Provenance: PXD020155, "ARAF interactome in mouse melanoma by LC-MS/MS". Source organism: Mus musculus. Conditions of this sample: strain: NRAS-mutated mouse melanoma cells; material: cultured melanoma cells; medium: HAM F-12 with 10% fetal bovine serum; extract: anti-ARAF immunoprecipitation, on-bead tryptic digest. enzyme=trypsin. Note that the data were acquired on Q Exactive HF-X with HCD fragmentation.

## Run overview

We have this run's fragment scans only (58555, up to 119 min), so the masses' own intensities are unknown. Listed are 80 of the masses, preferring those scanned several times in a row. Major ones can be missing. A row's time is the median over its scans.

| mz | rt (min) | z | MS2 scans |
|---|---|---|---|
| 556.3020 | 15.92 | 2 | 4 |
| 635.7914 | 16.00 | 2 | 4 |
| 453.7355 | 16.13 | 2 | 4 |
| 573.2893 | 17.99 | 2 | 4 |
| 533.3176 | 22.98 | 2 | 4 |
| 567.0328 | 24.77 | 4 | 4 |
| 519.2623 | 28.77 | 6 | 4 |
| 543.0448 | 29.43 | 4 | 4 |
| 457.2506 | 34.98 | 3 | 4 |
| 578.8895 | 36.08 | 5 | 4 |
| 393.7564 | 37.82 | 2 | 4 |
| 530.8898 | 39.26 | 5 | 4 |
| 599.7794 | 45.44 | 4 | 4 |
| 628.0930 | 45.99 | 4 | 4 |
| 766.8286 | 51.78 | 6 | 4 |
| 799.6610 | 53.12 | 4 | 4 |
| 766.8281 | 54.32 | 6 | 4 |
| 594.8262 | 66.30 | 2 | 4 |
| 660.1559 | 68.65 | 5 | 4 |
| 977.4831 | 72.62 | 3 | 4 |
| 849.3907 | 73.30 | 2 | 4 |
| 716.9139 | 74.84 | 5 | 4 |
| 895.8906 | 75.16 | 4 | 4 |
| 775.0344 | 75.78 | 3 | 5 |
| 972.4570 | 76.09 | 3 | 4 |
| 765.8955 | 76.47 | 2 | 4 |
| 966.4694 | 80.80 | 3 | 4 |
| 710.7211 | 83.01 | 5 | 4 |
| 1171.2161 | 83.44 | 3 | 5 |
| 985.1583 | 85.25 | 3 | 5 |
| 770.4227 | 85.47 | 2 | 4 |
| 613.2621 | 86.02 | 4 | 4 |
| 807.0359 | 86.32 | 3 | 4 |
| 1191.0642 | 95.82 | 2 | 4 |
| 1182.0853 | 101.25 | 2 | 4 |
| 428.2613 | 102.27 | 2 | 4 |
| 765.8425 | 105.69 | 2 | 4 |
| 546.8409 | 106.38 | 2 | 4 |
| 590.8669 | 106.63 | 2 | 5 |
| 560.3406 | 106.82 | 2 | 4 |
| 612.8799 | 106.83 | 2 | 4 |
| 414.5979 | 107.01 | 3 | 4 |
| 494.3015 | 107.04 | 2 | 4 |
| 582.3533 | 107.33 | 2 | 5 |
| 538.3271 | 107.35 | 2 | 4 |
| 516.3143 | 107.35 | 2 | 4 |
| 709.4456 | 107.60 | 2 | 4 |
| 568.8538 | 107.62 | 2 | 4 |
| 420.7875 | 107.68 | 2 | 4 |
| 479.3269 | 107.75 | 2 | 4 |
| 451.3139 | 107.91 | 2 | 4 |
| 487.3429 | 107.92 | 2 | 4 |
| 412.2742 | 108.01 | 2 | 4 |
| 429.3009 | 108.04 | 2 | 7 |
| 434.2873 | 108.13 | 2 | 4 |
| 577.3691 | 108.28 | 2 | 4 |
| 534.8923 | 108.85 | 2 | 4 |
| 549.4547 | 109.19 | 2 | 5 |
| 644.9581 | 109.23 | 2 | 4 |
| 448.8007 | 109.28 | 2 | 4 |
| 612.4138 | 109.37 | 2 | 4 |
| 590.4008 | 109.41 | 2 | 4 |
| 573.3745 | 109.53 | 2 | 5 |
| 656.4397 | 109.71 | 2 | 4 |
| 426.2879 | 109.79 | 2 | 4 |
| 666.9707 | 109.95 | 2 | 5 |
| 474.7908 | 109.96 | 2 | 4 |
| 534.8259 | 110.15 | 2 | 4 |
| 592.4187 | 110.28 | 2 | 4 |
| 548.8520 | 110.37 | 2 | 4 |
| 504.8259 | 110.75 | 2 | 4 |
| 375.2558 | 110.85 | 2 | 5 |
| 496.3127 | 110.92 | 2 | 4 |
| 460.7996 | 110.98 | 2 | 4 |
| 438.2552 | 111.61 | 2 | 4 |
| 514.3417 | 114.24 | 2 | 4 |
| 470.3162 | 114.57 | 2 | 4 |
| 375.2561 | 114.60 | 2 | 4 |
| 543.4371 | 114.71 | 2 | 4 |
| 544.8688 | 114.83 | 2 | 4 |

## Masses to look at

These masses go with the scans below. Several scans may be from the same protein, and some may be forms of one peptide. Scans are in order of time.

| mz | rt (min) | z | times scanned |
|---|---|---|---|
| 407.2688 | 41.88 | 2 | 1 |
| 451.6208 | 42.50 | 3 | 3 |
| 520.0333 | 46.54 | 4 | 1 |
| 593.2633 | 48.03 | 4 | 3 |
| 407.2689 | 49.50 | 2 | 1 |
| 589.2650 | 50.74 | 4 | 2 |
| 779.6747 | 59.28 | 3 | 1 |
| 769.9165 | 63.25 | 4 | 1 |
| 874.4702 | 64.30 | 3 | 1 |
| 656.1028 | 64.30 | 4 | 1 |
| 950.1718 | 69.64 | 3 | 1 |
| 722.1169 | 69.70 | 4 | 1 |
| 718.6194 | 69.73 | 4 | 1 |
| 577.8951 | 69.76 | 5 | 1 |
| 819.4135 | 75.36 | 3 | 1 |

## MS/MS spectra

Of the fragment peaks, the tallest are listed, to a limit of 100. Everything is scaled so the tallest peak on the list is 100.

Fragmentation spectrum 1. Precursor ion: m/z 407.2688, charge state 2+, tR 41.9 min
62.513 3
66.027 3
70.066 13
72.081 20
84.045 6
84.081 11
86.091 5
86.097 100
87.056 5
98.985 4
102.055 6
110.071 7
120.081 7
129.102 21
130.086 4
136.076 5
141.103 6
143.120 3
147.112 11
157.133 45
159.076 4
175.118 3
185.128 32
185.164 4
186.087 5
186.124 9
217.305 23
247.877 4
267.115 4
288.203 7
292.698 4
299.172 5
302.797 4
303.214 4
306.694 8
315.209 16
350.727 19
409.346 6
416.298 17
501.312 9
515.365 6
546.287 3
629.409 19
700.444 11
Rank 1: LANVIRK 99%
Protein: 2-oxoglutarate dehydrogenase complex component E1 (Ogdh, Q60597)
Fragment ions:
- 147.112: y1
- 303.214: y2
- 416.298: y3
- 515.365: y4
- 629.409: y5
- 315.209: y5^2+
- 700.444: y6
- 350.727: y6^2+
- 185.128: b2
- 299.172: b3
- 129.102: y1-H2O
- 130.086: y1-NH3
- 306.694: y5-NH3^2+
- 157.133: a2
- 186.087: internal AN
- 72.081: immonium V
- 84.081: immonium K-NH3
- 86.097: immonium L/I
- 87.056: immonium N

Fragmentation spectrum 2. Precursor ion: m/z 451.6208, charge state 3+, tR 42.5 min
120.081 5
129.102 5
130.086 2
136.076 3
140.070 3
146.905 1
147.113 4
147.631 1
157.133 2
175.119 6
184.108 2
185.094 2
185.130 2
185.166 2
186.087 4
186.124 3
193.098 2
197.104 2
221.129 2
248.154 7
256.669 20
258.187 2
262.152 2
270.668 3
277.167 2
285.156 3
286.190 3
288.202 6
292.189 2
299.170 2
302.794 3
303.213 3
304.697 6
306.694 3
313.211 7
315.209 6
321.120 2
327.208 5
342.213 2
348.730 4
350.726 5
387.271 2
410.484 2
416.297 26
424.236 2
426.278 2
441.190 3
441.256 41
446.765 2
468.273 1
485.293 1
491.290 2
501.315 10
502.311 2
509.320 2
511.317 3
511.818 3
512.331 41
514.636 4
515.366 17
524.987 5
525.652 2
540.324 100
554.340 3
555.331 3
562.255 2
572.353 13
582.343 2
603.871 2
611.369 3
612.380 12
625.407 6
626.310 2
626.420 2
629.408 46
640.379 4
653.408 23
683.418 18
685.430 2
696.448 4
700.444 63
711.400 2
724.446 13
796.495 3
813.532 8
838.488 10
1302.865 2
Relative to scan 1, this peptide measures about 539.32 Da heavier. Shared peaks include scan 1's y1, y2, y3, y4, y5, y5^2+, y6 and y6^2+. Shifted by that mass: scan 1's b2 to 724.446 (b7 here), b3 to 838.488 (b8 here).
Rank 1: GRLNVLANVIRK 99%
Protein: 2-oxoglutarate dehydrogenase complex component E1 (Ogdh, Q60597)
Fragment ions:
- 147.113: y1
- 303.213: y2
- 416.297: y3
- 515.366: y4
- 258.187: y4^2+
- 629.408: y5
- 315.209: y5^2+
- 700.444: y6
- 350.726: y6^2+
- 813.532: y7
- 441.256: b4
- 221.129: b4^2+
- 540.324: b5
- 270.668: b5^2+
- 653.408: b6
- 724.446: b7
- 838.488: b8
- 603.871: b11^2+
- 129.102: y1-H2O
- 130.086: y1-NH3
- 286.190: y2-NH3
- 612.380: y5-NH3
- 306.694: y5-NH3^2+
- 683.418: y6-NH3
- 342.213: y6-NH3^2+
- 796.495: y7-NH3
- 197.104: b2-NH3
- 262.152: b5-NH3^2+
- 512.331: a5
- 696.448: a7
- 157.133: internal LA-CO
- 185.130: internal LA
- 186.087: internal AN
- 285.156: internal ANV
- 299.170: internal LAN

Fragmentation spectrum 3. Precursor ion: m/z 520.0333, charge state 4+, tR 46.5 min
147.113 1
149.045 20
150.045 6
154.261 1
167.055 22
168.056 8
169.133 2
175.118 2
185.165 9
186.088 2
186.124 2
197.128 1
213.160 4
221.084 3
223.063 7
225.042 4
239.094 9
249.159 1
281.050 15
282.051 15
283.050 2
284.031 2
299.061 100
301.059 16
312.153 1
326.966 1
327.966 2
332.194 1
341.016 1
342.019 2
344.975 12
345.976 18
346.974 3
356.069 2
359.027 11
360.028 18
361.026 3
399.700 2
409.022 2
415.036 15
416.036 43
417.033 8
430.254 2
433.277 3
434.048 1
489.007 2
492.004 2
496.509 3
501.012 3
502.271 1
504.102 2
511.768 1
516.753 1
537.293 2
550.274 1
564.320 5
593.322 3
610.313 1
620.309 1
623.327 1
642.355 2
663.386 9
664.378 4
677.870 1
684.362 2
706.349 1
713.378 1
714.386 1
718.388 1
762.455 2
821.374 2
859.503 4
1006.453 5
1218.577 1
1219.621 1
Rank 1: LVANPSHLEAADPVVMGKTK 90%
Protein: 2-oxoglutarate dehydrogenase complex component E1 (Ogdh, Q60597)
Fragment ions:
- 147.113: y1
- 433.277: y4
- 564.320: y5
- 663.386: y6
- 332.194: y6^2+
- 762.455: y7
- 859.503: y8
- 430.254: y8^2+
- 623.327: y12^2+
- 213.160: b2
- 185.165: a2

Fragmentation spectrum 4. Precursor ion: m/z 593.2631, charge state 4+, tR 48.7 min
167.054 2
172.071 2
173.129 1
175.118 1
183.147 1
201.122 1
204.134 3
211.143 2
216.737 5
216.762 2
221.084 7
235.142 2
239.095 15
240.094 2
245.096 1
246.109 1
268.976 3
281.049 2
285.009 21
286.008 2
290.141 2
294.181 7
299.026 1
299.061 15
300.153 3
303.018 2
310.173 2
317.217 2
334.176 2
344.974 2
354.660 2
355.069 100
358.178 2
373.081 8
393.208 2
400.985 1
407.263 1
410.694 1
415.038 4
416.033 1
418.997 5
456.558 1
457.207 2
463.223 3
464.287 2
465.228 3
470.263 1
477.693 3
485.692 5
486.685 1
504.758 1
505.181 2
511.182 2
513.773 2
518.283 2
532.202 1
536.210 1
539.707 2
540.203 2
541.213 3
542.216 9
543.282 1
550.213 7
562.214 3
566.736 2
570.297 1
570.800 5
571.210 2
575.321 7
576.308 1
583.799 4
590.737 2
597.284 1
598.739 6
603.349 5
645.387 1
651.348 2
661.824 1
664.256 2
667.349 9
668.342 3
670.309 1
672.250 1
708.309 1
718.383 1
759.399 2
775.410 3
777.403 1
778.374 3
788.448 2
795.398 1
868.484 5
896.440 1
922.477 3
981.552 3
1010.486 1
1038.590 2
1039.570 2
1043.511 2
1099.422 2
Rank 1: RNGHNEM[Oxidation]DEPMFTQPLM[Oxidation]YK 85%
Protein: 2-oxoglutarate dehydrogenase complex component E1 (Ogdh, Q60597)
Fragment ions:
- 310.173: y2
- 457.207: y3
- 570.297: y4
- 667.349: y5
- 334.176: y5^2+
- 795.398: y6
- 896.440: y7
- 1043.511: y8
- 465.228: b4
- 290.141: b5^2+
- 708.309: b6
- 354.660: b6^2+
- 485.692: b8^2+
- 1099.422: b9
- 550.213: b9^2+
- 598.739: b10^2+
- 664.256: b11^2+
- 393.208: y3-CH4SO
- 603.349: y5-CH4SO
- 778.374: y6-NH3
- 541.213: b9-H2O^2+

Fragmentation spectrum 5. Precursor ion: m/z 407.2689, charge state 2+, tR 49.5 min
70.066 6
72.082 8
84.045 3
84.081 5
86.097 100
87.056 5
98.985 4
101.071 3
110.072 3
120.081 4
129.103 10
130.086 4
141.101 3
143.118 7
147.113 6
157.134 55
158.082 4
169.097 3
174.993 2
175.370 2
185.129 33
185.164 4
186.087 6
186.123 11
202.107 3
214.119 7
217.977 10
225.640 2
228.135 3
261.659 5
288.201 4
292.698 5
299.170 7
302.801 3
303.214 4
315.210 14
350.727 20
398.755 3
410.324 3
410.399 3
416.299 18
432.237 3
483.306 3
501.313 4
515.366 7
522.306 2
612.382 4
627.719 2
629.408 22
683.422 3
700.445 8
Same precursor as scan 1, but 8 min later. Shared peaks include that scan's y1, y2, y3, y4, y5, y5^2+, y6 and y6^2+.
Rank 1: LANVIRK 99%
Protein: 2-oxoglutarate dehydrogenase complex component E1 (Ogdh, Q60597)
Fragment ions:
- 147.113: y1
- 303.214: y2
- 416.299: y3
- 515.366: y4
- 629.408: y5
- 315.210: y5^2+
- 700.445: y6
- 350.727: y6^2+
- 185.129: b2
- 299.170: b3
- 129.103: y1-H2O
- 130.086: y1-NH3
- 612.382: y5-NH3
- 683.422: y6-NH3
- 157.134: a2
- 398.755: prec-NH3^2+
- 186.087: internal AN
- 186.123: internal NV-CO
- 214.119: internal NV
- 483.306: internal NVIR
- 72.082: immonium V
- 84.081: immonium K-NH3
- 86.097: immonium L/I
- 87.056: immonium N

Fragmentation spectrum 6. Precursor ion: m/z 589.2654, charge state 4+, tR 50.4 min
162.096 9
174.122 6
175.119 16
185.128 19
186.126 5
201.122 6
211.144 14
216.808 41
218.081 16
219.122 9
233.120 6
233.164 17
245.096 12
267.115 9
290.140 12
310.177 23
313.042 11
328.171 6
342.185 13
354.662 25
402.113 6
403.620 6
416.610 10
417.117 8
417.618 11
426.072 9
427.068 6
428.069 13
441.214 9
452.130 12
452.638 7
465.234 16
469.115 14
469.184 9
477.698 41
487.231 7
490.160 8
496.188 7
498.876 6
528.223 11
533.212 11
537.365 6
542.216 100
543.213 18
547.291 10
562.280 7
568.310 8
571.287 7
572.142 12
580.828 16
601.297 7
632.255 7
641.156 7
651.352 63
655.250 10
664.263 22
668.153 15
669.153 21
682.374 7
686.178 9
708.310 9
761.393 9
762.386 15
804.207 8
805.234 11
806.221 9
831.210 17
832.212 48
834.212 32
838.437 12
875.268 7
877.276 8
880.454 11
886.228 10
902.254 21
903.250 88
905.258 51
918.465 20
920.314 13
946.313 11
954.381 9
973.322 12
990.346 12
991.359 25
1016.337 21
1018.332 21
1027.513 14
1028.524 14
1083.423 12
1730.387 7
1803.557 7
Against scan 4, the neutral mass is about 15.99 Da lighter. The peaks in common include scan 4's b4, b5^2+, b6, b6^2+, b11^2+ and y2. Moved by the same mass, divided by the ion's charge: scan 4's b8^2+ to 477.698, b9 to 1083.423, b9^2+ to 542.216, y3 to 441.214, y5 to 651.352.
Rank 1: RNGHNEMDEPM[Oxidation]FTQPLMYK 99%
Protein: 2-oxoglutarate dehydrogenase complex component E1 (Ogdh, Q60597)
Fragment ions:
- 310.177: y2
- 441.214: y3
- 651.352: y5
- 880.454: y7
- 1027.513: y8
- 328.171: b3
- 465.234: b4
- 233.120: b4^2+
- 290.140: b5^2+
- 708.310: b6
- 354.662: b6^2+
- 954.381: b8
- 477.698: b8^2+
- 1083.423: b9
- 542.216: b9^2+
- 664.263: b11^2+
- 762.386: y6-NH3
- 469.184: b8-NH3^2+
- 533.212: b9-H2O^2+
- 655.250: b11-H2O^2+
- 342.185: internal PLM
- 490.160: internal NEMD
- 1028.524: y8 iso1

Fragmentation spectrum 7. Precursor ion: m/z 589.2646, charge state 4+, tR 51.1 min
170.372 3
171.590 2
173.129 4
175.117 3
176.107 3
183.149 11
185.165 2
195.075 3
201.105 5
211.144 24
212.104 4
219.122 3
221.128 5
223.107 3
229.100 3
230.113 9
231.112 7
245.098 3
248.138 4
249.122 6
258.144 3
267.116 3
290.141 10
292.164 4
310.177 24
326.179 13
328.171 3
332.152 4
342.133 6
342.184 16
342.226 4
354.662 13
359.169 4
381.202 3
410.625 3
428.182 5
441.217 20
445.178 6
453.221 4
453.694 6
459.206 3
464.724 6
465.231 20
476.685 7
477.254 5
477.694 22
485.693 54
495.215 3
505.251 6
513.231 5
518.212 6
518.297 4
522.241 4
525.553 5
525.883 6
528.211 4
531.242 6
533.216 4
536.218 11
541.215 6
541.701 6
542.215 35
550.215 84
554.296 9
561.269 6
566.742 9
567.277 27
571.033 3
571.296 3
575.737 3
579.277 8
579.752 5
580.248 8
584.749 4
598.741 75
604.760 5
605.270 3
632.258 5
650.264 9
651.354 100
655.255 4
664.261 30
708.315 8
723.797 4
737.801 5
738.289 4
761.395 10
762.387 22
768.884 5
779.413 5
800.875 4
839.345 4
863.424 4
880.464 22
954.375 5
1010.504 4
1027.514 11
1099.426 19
The same precursor as scan 6. A modification may sit on another residue here, which would move the fragments between the two sites. Shared peaks include scan 6's b5^2+, b6, b6^2+, b11^2+, y2, y3, y5 and y7.
Rank 1: RNGHNEM[Oxidation]DEPMFTQPLMYK 99%
Protein: 2-oxoglutarate dehydrogenase complex component E1 (Ogdh, Q60597)
Fragment ions:
- 310.177: y2
- 441.217: y3
- 554.296: y4
- 651.354: y5
- 326.179: y5^2+
- 779.413: y6
- 880.464: y7
- 328.171: b3
- 465.231: b4
- 579.277: b5
- 290.141: b5^2+
- 708.315: b6
- 354.662: b6^2+
- 428.182: b7^2+
- 485.693: b8^2+
- 1099.426: b9
- 550.215: b9^2+
- 598.741: b10^2+
- 664.261: b11^2+
- 737.801: b12^2+
- 525.883: b13^3+
- 292.164: y2-H2O
- 762.387: y6-NH3
- 863.424: y7-NH3
- 1010.504: y8-NH3
- 561.269: b5-H2O
- 476.685: b8-H2O^2+
- 541.215: b9-H2O^2+
- 541.701: b9-NH3^2+
- 655.255: b11-H2O^2+
- 183.149: internal PL-CO
- 201.105: internal PM-CO
- 211.144: internal PL
- 212.104: internal TQ-H2O
- 221.128: internal FT-CO
- 229.100: internal PM
- 230.113: internal TQ
- 231.112: internal FT-H2O
- 249.122: internal FT
- 342.184: internal PLM
- 505.251: internal PLMY

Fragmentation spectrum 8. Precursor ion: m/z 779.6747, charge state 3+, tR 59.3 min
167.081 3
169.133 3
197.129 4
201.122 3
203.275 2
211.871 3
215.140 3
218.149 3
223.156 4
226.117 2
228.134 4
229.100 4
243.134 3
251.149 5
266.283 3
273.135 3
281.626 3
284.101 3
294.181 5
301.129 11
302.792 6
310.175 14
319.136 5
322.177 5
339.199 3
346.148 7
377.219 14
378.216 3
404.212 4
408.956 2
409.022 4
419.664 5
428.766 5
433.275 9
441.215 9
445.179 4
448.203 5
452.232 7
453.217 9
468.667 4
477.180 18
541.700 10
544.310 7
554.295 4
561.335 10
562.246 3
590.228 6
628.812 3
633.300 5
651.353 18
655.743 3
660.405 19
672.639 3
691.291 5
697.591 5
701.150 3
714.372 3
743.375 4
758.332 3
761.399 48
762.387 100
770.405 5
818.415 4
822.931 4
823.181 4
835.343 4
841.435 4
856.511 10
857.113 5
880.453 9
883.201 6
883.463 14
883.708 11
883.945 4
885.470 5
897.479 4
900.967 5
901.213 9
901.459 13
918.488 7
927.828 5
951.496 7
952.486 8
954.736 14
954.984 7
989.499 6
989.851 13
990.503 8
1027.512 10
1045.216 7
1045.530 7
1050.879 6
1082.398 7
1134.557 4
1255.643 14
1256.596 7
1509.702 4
Relative to scan 7, the neutral mass is about 17.03 Da lighter. Shared peaks include that scan's y2, y3, y4, y5 and y7. Moved by the same mass, divided by the ion's charge: that scan's b4 to 448.203, b5 to 562.246, b5^2+ to 281.626, b6 to 691.291, b6^2+ to 346.148.
Rank 1: RN[Ammonia-loss]GHNEM[Oxidation]DEPMFTQPLMYK 60%; RNGHN[Ammonia-loss]EM[Oxidation]DEPMFTQPLMYK 10%
The doubt is over which residue is modified.
Protein: 2-oxoglutarate dehydrogenase complex component E1 (Ogdh, Q60597), if the peptide is right
Fragment ions (best match):
- 310.175: y2
- 441.215: y3
- 554.295: y4
- 651.353: y5
- 880.453: y7
- 1027.512: y8
- 448.203: b4
- 562.246: b5
- 281.626: b5^2+
- 691.291: b6
- 346.148: b6^2+
- 419.664: b7^2+
- 477.180: b8^2+
- 1082.398: b9
- 541.700: b9^2+
- 590.228: b10^2+
- 655.743: b11^2+
- 762.387: y6-NH3
- 468.667: b8-NH3^2+
- 339.199: internal QPL

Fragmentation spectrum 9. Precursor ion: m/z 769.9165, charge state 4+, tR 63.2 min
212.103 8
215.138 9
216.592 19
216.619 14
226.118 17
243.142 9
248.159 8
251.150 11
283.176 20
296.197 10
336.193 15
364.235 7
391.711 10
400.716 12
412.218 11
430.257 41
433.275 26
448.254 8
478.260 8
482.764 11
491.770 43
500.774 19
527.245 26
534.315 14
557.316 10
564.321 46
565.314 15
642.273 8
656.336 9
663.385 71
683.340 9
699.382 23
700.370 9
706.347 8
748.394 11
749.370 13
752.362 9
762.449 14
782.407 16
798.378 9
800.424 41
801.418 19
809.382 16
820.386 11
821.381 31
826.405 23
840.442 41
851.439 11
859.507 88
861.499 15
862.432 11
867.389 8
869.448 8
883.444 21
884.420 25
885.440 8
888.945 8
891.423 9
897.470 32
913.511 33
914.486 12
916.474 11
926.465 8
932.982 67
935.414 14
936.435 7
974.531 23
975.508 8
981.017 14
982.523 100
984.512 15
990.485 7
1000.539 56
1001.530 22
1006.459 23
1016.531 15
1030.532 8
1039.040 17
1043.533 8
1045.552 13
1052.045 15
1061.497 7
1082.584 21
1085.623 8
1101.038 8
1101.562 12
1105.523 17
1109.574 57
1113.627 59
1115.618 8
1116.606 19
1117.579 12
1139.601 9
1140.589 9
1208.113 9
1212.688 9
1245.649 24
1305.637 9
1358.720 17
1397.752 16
Against scan 3, this peptide measures about 999.53 Da heavier. Recurring here: scan 3's y4, y5, y6, y7, y8 and y8^2+. Shifted by that mass: scan 3's b2 to 1212.688 (b11 here).
Rank 1: VTDRNITLSLVANPSHLEAADPVVMGKTK 99%
Protein: 2-oxoglutarate dehydrogenase complex component E1 (Ogdh, Q60597)
Fragment ions:
- 248.159: y2
- 433.275: y4
- 564.321: y5
- 663.385: y6
- 762.449: y7
- 859.507: y8
- 430.257: y8^2+
- 974.531: y9
- 1045.552: y10
- 1116.606: y11
- 1245.649: y12
- 1358.720: y13
- 748.394: y14^2+
- 840.442: y16^2+
- 897.470: y17^2+
- 932.982: y18^2+
- 982.523: y19^2+
- 1039.040: y20^2+
- 1082.584: y21^2+
- 699.382: b6
- 800.424: b7
- 400.716: b7^2+
- 913.511: b8
- 1000.539: b9
- 500.774: b9^2+
- 1113.627: b10
- 557.316: b10^2+
- 1212.688: b11
- 1397.752: b13
- 981.017: b18^2+
- 1016.531: b19^2+
- 1052.045: b20^2+
- 1109.574: b21^2+
- 888.945: y17-NH3^2+
- 1030.532: y20-NH3^2+
- 782.407: b7-H2O
- 391.711: b7-H2O^2+
- 448.254: b8-H2O^2+
- 491.770: b9-H2O^2+
- 851.439: b16-NH3^2+
- 1043.533: b20-NH3^2+
- 1085.623: a10
- 212.103: internal NP
- 215.138: internal IT
- 251.150: internal HL
- 296.197: internal PVV

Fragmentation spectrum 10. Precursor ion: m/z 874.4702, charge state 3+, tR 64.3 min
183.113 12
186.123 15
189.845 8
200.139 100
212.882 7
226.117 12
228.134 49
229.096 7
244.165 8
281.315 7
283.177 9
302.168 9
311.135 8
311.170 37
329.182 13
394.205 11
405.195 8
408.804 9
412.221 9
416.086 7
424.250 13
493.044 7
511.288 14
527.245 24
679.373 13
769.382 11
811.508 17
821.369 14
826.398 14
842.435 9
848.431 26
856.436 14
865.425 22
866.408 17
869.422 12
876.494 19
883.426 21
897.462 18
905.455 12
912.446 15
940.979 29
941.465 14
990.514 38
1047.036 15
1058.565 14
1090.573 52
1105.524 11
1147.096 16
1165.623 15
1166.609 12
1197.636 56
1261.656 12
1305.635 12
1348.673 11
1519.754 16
Rank 1: NITLSLVANPSHLEAADPVVM[Oxidation]GKTK 90%
Protein: 2-oxoglutarate dehydrogenase complex component E1 (Ogdh, Q60597)
Fragment ions:
- 679.373: y6
- 990.514: y9
- 1261.656: y12
- 848.431: y16^2+
- 905.455: y17^2+
- 940.979: y18^2+
- 1047.036: y20^2+
- 1090.573: y21^2+
- 1147.096: y22^2+
- 1197.636: y23^2+
- 228.134: b2
- 329.182: b3
- 1058.565: y21-CH4SO^2+
- 311.170: b3-H2O
- 424.250: b4-H2O
- 511.288: b5-H2O
- 865.425: b17-NH3^2+
- 200.139: a2
- 186.123: internal GK
- 302.168: internal TLS

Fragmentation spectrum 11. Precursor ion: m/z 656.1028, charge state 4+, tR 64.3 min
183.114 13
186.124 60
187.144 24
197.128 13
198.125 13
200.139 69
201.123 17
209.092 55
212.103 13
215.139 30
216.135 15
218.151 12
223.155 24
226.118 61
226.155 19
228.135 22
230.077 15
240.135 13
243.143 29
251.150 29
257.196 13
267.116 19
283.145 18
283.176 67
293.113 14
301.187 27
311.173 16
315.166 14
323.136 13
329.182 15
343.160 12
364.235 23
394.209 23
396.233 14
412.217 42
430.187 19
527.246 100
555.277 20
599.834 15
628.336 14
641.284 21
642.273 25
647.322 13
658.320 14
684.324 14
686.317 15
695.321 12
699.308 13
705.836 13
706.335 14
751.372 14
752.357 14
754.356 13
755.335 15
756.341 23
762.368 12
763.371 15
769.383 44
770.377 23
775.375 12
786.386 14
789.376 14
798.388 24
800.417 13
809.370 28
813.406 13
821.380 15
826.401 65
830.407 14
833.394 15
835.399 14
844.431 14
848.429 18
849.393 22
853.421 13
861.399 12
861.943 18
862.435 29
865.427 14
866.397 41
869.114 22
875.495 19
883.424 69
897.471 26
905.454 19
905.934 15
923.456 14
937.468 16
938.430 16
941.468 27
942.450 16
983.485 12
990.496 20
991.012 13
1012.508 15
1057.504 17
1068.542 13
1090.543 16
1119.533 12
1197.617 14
Same neutral mass as scan 10, in a different charge state and at about the same time. Recurring here: that scan's b2, b3, y16^2+, y17^2+ and y23^2+.
Rank 1: NITLSLVANPSHLEAADPVVM[Oxidation]GKTK 90%
Protein: 2-oxoglutarate dehydrogenase complex component E1 (Ogdh, Q60597)
Fragment ions:
- 875.495: y8
- 848.429: y16^2+
- 905.454: y17^2+
- 990.496: y19^2+
- 1090.543: y21^2+
- 1197.617: y23^2+
- 228.135: b2
- 329.182: b3
- 311.173: b3-H2O
- 865.427: b17-NH3^2+
- 200.139: a2
- 301.187: a3

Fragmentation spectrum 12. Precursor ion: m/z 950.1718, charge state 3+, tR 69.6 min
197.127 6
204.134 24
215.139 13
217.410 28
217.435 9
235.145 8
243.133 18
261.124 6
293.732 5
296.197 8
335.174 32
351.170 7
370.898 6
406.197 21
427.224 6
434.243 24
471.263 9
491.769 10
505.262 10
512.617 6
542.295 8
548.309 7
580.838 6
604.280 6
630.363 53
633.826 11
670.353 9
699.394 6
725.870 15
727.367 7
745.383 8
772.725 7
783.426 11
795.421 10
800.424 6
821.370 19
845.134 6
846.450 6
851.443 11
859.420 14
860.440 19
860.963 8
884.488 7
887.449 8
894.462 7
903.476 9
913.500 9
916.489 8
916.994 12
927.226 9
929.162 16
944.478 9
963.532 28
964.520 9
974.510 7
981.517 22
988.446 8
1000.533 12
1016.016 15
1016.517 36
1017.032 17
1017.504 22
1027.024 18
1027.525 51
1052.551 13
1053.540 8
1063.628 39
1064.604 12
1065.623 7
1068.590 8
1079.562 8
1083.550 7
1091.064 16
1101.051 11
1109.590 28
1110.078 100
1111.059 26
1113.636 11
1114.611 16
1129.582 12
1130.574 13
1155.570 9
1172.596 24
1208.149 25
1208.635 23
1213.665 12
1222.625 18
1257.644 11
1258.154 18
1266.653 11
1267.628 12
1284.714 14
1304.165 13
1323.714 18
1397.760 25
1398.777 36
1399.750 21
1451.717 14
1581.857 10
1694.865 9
Rank 1: no confident match

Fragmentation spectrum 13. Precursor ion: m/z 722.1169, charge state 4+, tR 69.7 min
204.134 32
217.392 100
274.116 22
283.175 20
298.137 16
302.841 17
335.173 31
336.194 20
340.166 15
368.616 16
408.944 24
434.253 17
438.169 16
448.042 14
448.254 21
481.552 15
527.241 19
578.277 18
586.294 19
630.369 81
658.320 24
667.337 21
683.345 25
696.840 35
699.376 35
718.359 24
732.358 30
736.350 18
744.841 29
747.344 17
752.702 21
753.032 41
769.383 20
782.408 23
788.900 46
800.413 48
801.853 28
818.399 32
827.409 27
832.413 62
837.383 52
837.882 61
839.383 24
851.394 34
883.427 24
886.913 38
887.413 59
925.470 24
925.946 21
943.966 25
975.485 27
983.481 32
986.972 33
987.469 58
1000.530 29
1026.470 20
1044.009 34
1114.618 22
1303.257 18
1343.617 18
Rank 1: VTDRNITLSLVANPSHLEAADPVVMGK, carrying a calcium ion in place of two protons (+37.947 Da) at an undetermined site 40%
Protein: 2-oxoglutarate dehydrogenase complex component E1 (Ogdh, Q60597), if the peptide is right
Fragment ions:
- 204.134: y2
- 335.173: y3
- 630.369: y6
- 744.841: y14^2+
- 801.853: y15^2+
- 837.383: y16^2+
- 886.913: y17^2+
- 986.972: y19^2+
- 658.320: y19^3+
- 586.294: b5
- 699.376: b6
- 800.413: b7
- 1000.530: b9
- 752.702: b21^3+
- 298.137: b3-H2O
- 782.408: b7-H2O
- 448.254: b8-H2O^2+
- 753.032: b21^3+ iso1
- 837.882: y16^2+ iso1
- 887.413: y17^2+ iso1
- 987.469: y19^2+ iso1

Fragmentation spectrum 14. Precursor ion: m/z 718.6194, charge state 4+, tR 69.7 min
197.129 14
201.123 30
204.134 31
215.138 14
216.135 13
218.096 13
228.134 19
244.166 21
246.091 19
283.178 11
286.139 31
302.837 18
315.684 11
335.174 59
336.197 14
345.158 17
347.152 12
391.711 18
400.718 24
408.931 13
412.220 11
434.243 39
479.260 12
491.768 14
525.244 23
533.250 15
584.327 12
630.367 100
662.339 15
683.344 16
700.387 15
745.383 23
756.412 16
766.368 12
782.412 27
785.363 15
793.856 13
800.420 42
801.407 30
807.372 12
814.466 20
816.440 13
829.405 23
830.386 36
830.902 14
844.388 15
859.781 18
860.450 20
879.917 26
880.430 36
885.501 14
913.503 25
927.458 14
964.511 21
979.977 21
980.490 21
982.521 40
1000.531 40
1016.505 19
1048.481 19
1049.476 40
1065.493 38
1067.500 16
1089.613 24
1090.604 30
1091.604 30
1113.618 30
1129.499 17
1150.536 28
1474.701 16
Relative to scan 9, the neutral mass is about 205.19 Da lighter. Recurring here: that scan's b7, b7^2+, b8, b9 and b10. Shifted by that mass, divided by the ion's charge: scan 9's y18^2+ to 830.386 (y16^2+ here), y19^2+ to 879.917 (y17^2+ here), y21^2+ to 979.977 (y19^2+ here).
Rank 1: VTDRNITLSLVANPSHLEAADPVVMGK, carrying an aluminium ion in place of three protons (+23.958 Da) at an undetermined site 90%
Protein: 2-oxoglutarate dehydrogenase complex component E1 (Ogdh, Q60597)
Fragment ions:
- 204.134: y2
- 335.174: y3
- 434.243: y4
- 630.367: y6
- 315.684: y6^2+
- 745.383: y7
- 816.440: y8
- 1474.701: y14
- 830.386: y16^2+
- 879.917: y17^2+
- 979.977: y19^2+
- 201.123: b2
- 800.420: b7
- 400.718: b7^2+
- 913.503: b8
- 1000.531: b9
- 1113.618: b10
- 662.339: b18^3+
- 927.458: y18-H2O^2+
- 782.412: b7-H2O
- 391.711: b7-H2O^2+
- 982.521: b9-H2O
- 491.768: b9-H2O^2+
- 197.129: internal PV
- 215.138: internal IT
- 228.134: internal NI

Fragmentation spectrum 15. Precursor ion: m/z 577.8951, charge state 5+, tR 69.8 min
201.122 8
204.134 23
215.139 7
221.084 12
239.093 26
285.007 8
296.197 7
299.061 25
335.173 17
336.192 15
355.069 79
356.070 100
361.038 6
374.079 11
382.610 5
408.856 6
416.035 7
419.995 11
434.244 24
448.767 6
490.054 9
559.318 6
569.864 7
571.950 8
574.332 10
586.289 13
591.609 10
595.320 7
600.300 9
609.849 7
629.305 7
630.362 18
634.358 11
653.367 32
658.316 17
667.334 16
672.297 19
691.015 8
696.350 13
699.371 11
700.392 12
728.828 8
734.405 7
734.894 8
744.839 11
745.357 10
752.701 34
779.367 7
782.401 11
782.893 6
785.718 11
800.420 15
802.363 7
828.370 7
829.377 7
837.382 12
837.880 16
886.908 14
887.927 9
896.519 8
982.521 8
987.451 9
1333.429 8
Relative to scan 14, this peptide measures about 13.99 Da heavier. Recurring here: that scan's b2, b7, y2, y3, y4 and y6. Moved by the same mass, divided by the ion's charge: that scan's y16^2+ to 837.382, y17^2+ to 886.908.
Rank 1: VTDRNITLSLVANPSHLEAADPVVMGK plus a calcium ion in place of two protons (+37.947 Da), site not determined 90%
Protein: 2-oxoglutarate dehydrogenase complex component E1 (Ogdh, Q60597)
Fragment ions:
- 204.134: y2
- 335.173: y3
- 434.244: y4
- 630.362: y6
- 744.839: y14^2+
- 837.382: y16^2+
- 886.908: y17^2+
- 591.609: y17^3+
- 629.305: y18^3+
- 658.316: y19^3+
- 201.122: b2
- 586.289: b5
- 699.371: b6
- 800.420: b7
- 752.701: b21^3+
- 828.370: y16-H2O^2+
- 782.401: b7-H2O
- 982.521: b9-H2O
- 296.197: internal PVV
- 837.880: y16^2+ iso1

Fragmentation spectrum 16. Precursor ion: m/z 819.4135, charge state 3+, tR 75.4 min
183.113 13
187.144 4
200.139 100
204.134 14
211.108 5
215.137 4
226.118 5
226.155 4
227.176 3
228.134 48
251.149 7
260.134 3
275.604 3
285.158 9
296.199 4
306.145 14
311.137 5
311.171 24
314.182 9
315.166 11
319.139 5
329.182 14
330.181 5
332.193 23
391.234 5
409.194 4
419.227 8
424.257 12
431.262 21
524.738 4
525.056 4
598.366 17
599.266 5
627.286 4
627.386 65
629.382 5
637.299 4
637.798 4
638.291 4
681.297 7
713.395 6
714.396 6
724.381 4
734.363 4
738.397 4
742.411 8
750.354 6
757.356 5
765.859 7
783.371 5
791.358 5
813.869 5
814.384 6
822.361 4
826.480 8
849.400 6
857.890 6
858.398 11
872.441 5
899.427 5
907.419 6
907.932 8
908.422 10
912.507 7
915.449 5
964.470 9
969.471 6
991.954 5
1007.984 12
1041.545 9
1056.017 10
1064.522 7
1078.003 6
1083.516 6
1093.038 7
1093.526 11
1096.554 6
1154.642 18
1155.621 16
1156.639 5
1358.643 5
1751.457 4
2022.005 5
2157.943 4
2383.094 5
Rank 1: NITLSLVANPS[Phospho]HLEAADPVVMGK 45%
Protein: 2-oxoglutarate dehydrogenase complex component E1 (Ogdh, Q60597), if the peptide is right
Fragment ions:
- 204.134: y2
- 765.859: y14^2+
- 858.398: y16^2+
- 907.932: y17^2+
- 964.470: y18^2+
- 1007.984: y19^2+
- 1064.522: y20^2+
- 228.134: b2
- 329.182: b3
- 813.869: y15-H2O^2+
- 849.400: y16-H2O^2+
- 899.427: y17-NH3^2+
- 1056.017: y20-NH3^2+
- 211.108: b2-NH3
- 311.171: b3-H2O
- 424.257: b4-H2O
- 200.139: a2
- 285.158: internal VAN
- 296.199: internal PVV

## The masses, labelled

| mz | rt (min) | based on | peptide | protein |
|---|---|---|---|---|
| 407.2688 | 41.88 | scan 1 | LANVIRK | Ogdh |
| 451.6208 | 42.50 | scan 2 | GRLNVLANVIRK | Ogdh |
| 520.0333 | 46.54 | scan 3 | LVANPSHLEAADPVVMGKTK | Ogdh |
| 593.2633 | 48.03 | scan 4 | RNGHNEM[Oxidation]DEPMFTQPLM[Oxidation]YK | Ogdh |
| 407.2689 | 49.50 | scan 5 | LANVIRK | Ogdh |
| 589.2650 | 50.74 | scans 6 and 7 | RNGHNEMDEPM[Oxidation]FTQPLMYK | Ogdh |
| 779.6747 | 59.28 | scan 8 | RN[Ammonia-loss]GHNEM[Oxidation]DEPMFTQPLMYK (uncertain) | Ogdh, if the peptide is right |
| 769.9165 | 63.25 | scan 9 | VTDRNITLSLVANPSHLEAADPVVMGKTK | Ogdh |
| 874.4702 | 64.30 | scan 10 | NITLSLVANPSHLEAADPVVM[Oxidation]GKTK | Ogdh |
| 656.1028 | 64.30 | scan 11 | NITLSLVANPSHLEAADPVVM[Oxidation]GKTK | Ogdh |
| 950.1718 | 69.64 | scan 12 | unlabelled | - |
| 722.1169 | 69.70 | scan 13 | VTDRNITLSLVANPSHLEAADPVVMGK with a calcium ion in place of two protons (+37.947 Da) (unlocalised) (only a guess) | Ogdh, if the peptide is right |
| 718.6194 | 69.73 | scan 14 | VTDRNITLSLVANPSHLEAADPVVMGK with an aluminium ion in place of three protons (+23.958 Da); the site is not settled | Ogdh |
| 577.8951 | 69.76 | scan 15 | VTDRNITLSLVANPSHLEAADPVVMGK and a calcium ion in place of two protons (+37.947 Da), position not fixed by the fragments | Ogdh |
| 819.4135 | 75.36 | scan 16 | NITLSLVANPS[Phospho]HLEAADPVVMGK (only a guess) | Ogdh, if the peptide is right |

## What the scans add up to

- Scans 1, 2, 3, 4, 5, 6, 7, 9, 10, 11, 14 and 15: 7 peptides of 2-oxoglutarate dehydrogenase complex component E1 (Ogdh, Q60597). These scans cover residues 313-324, 361-389 and 510-528 of its 1023 residues. Scans 8, 13 and 16 may belong here too.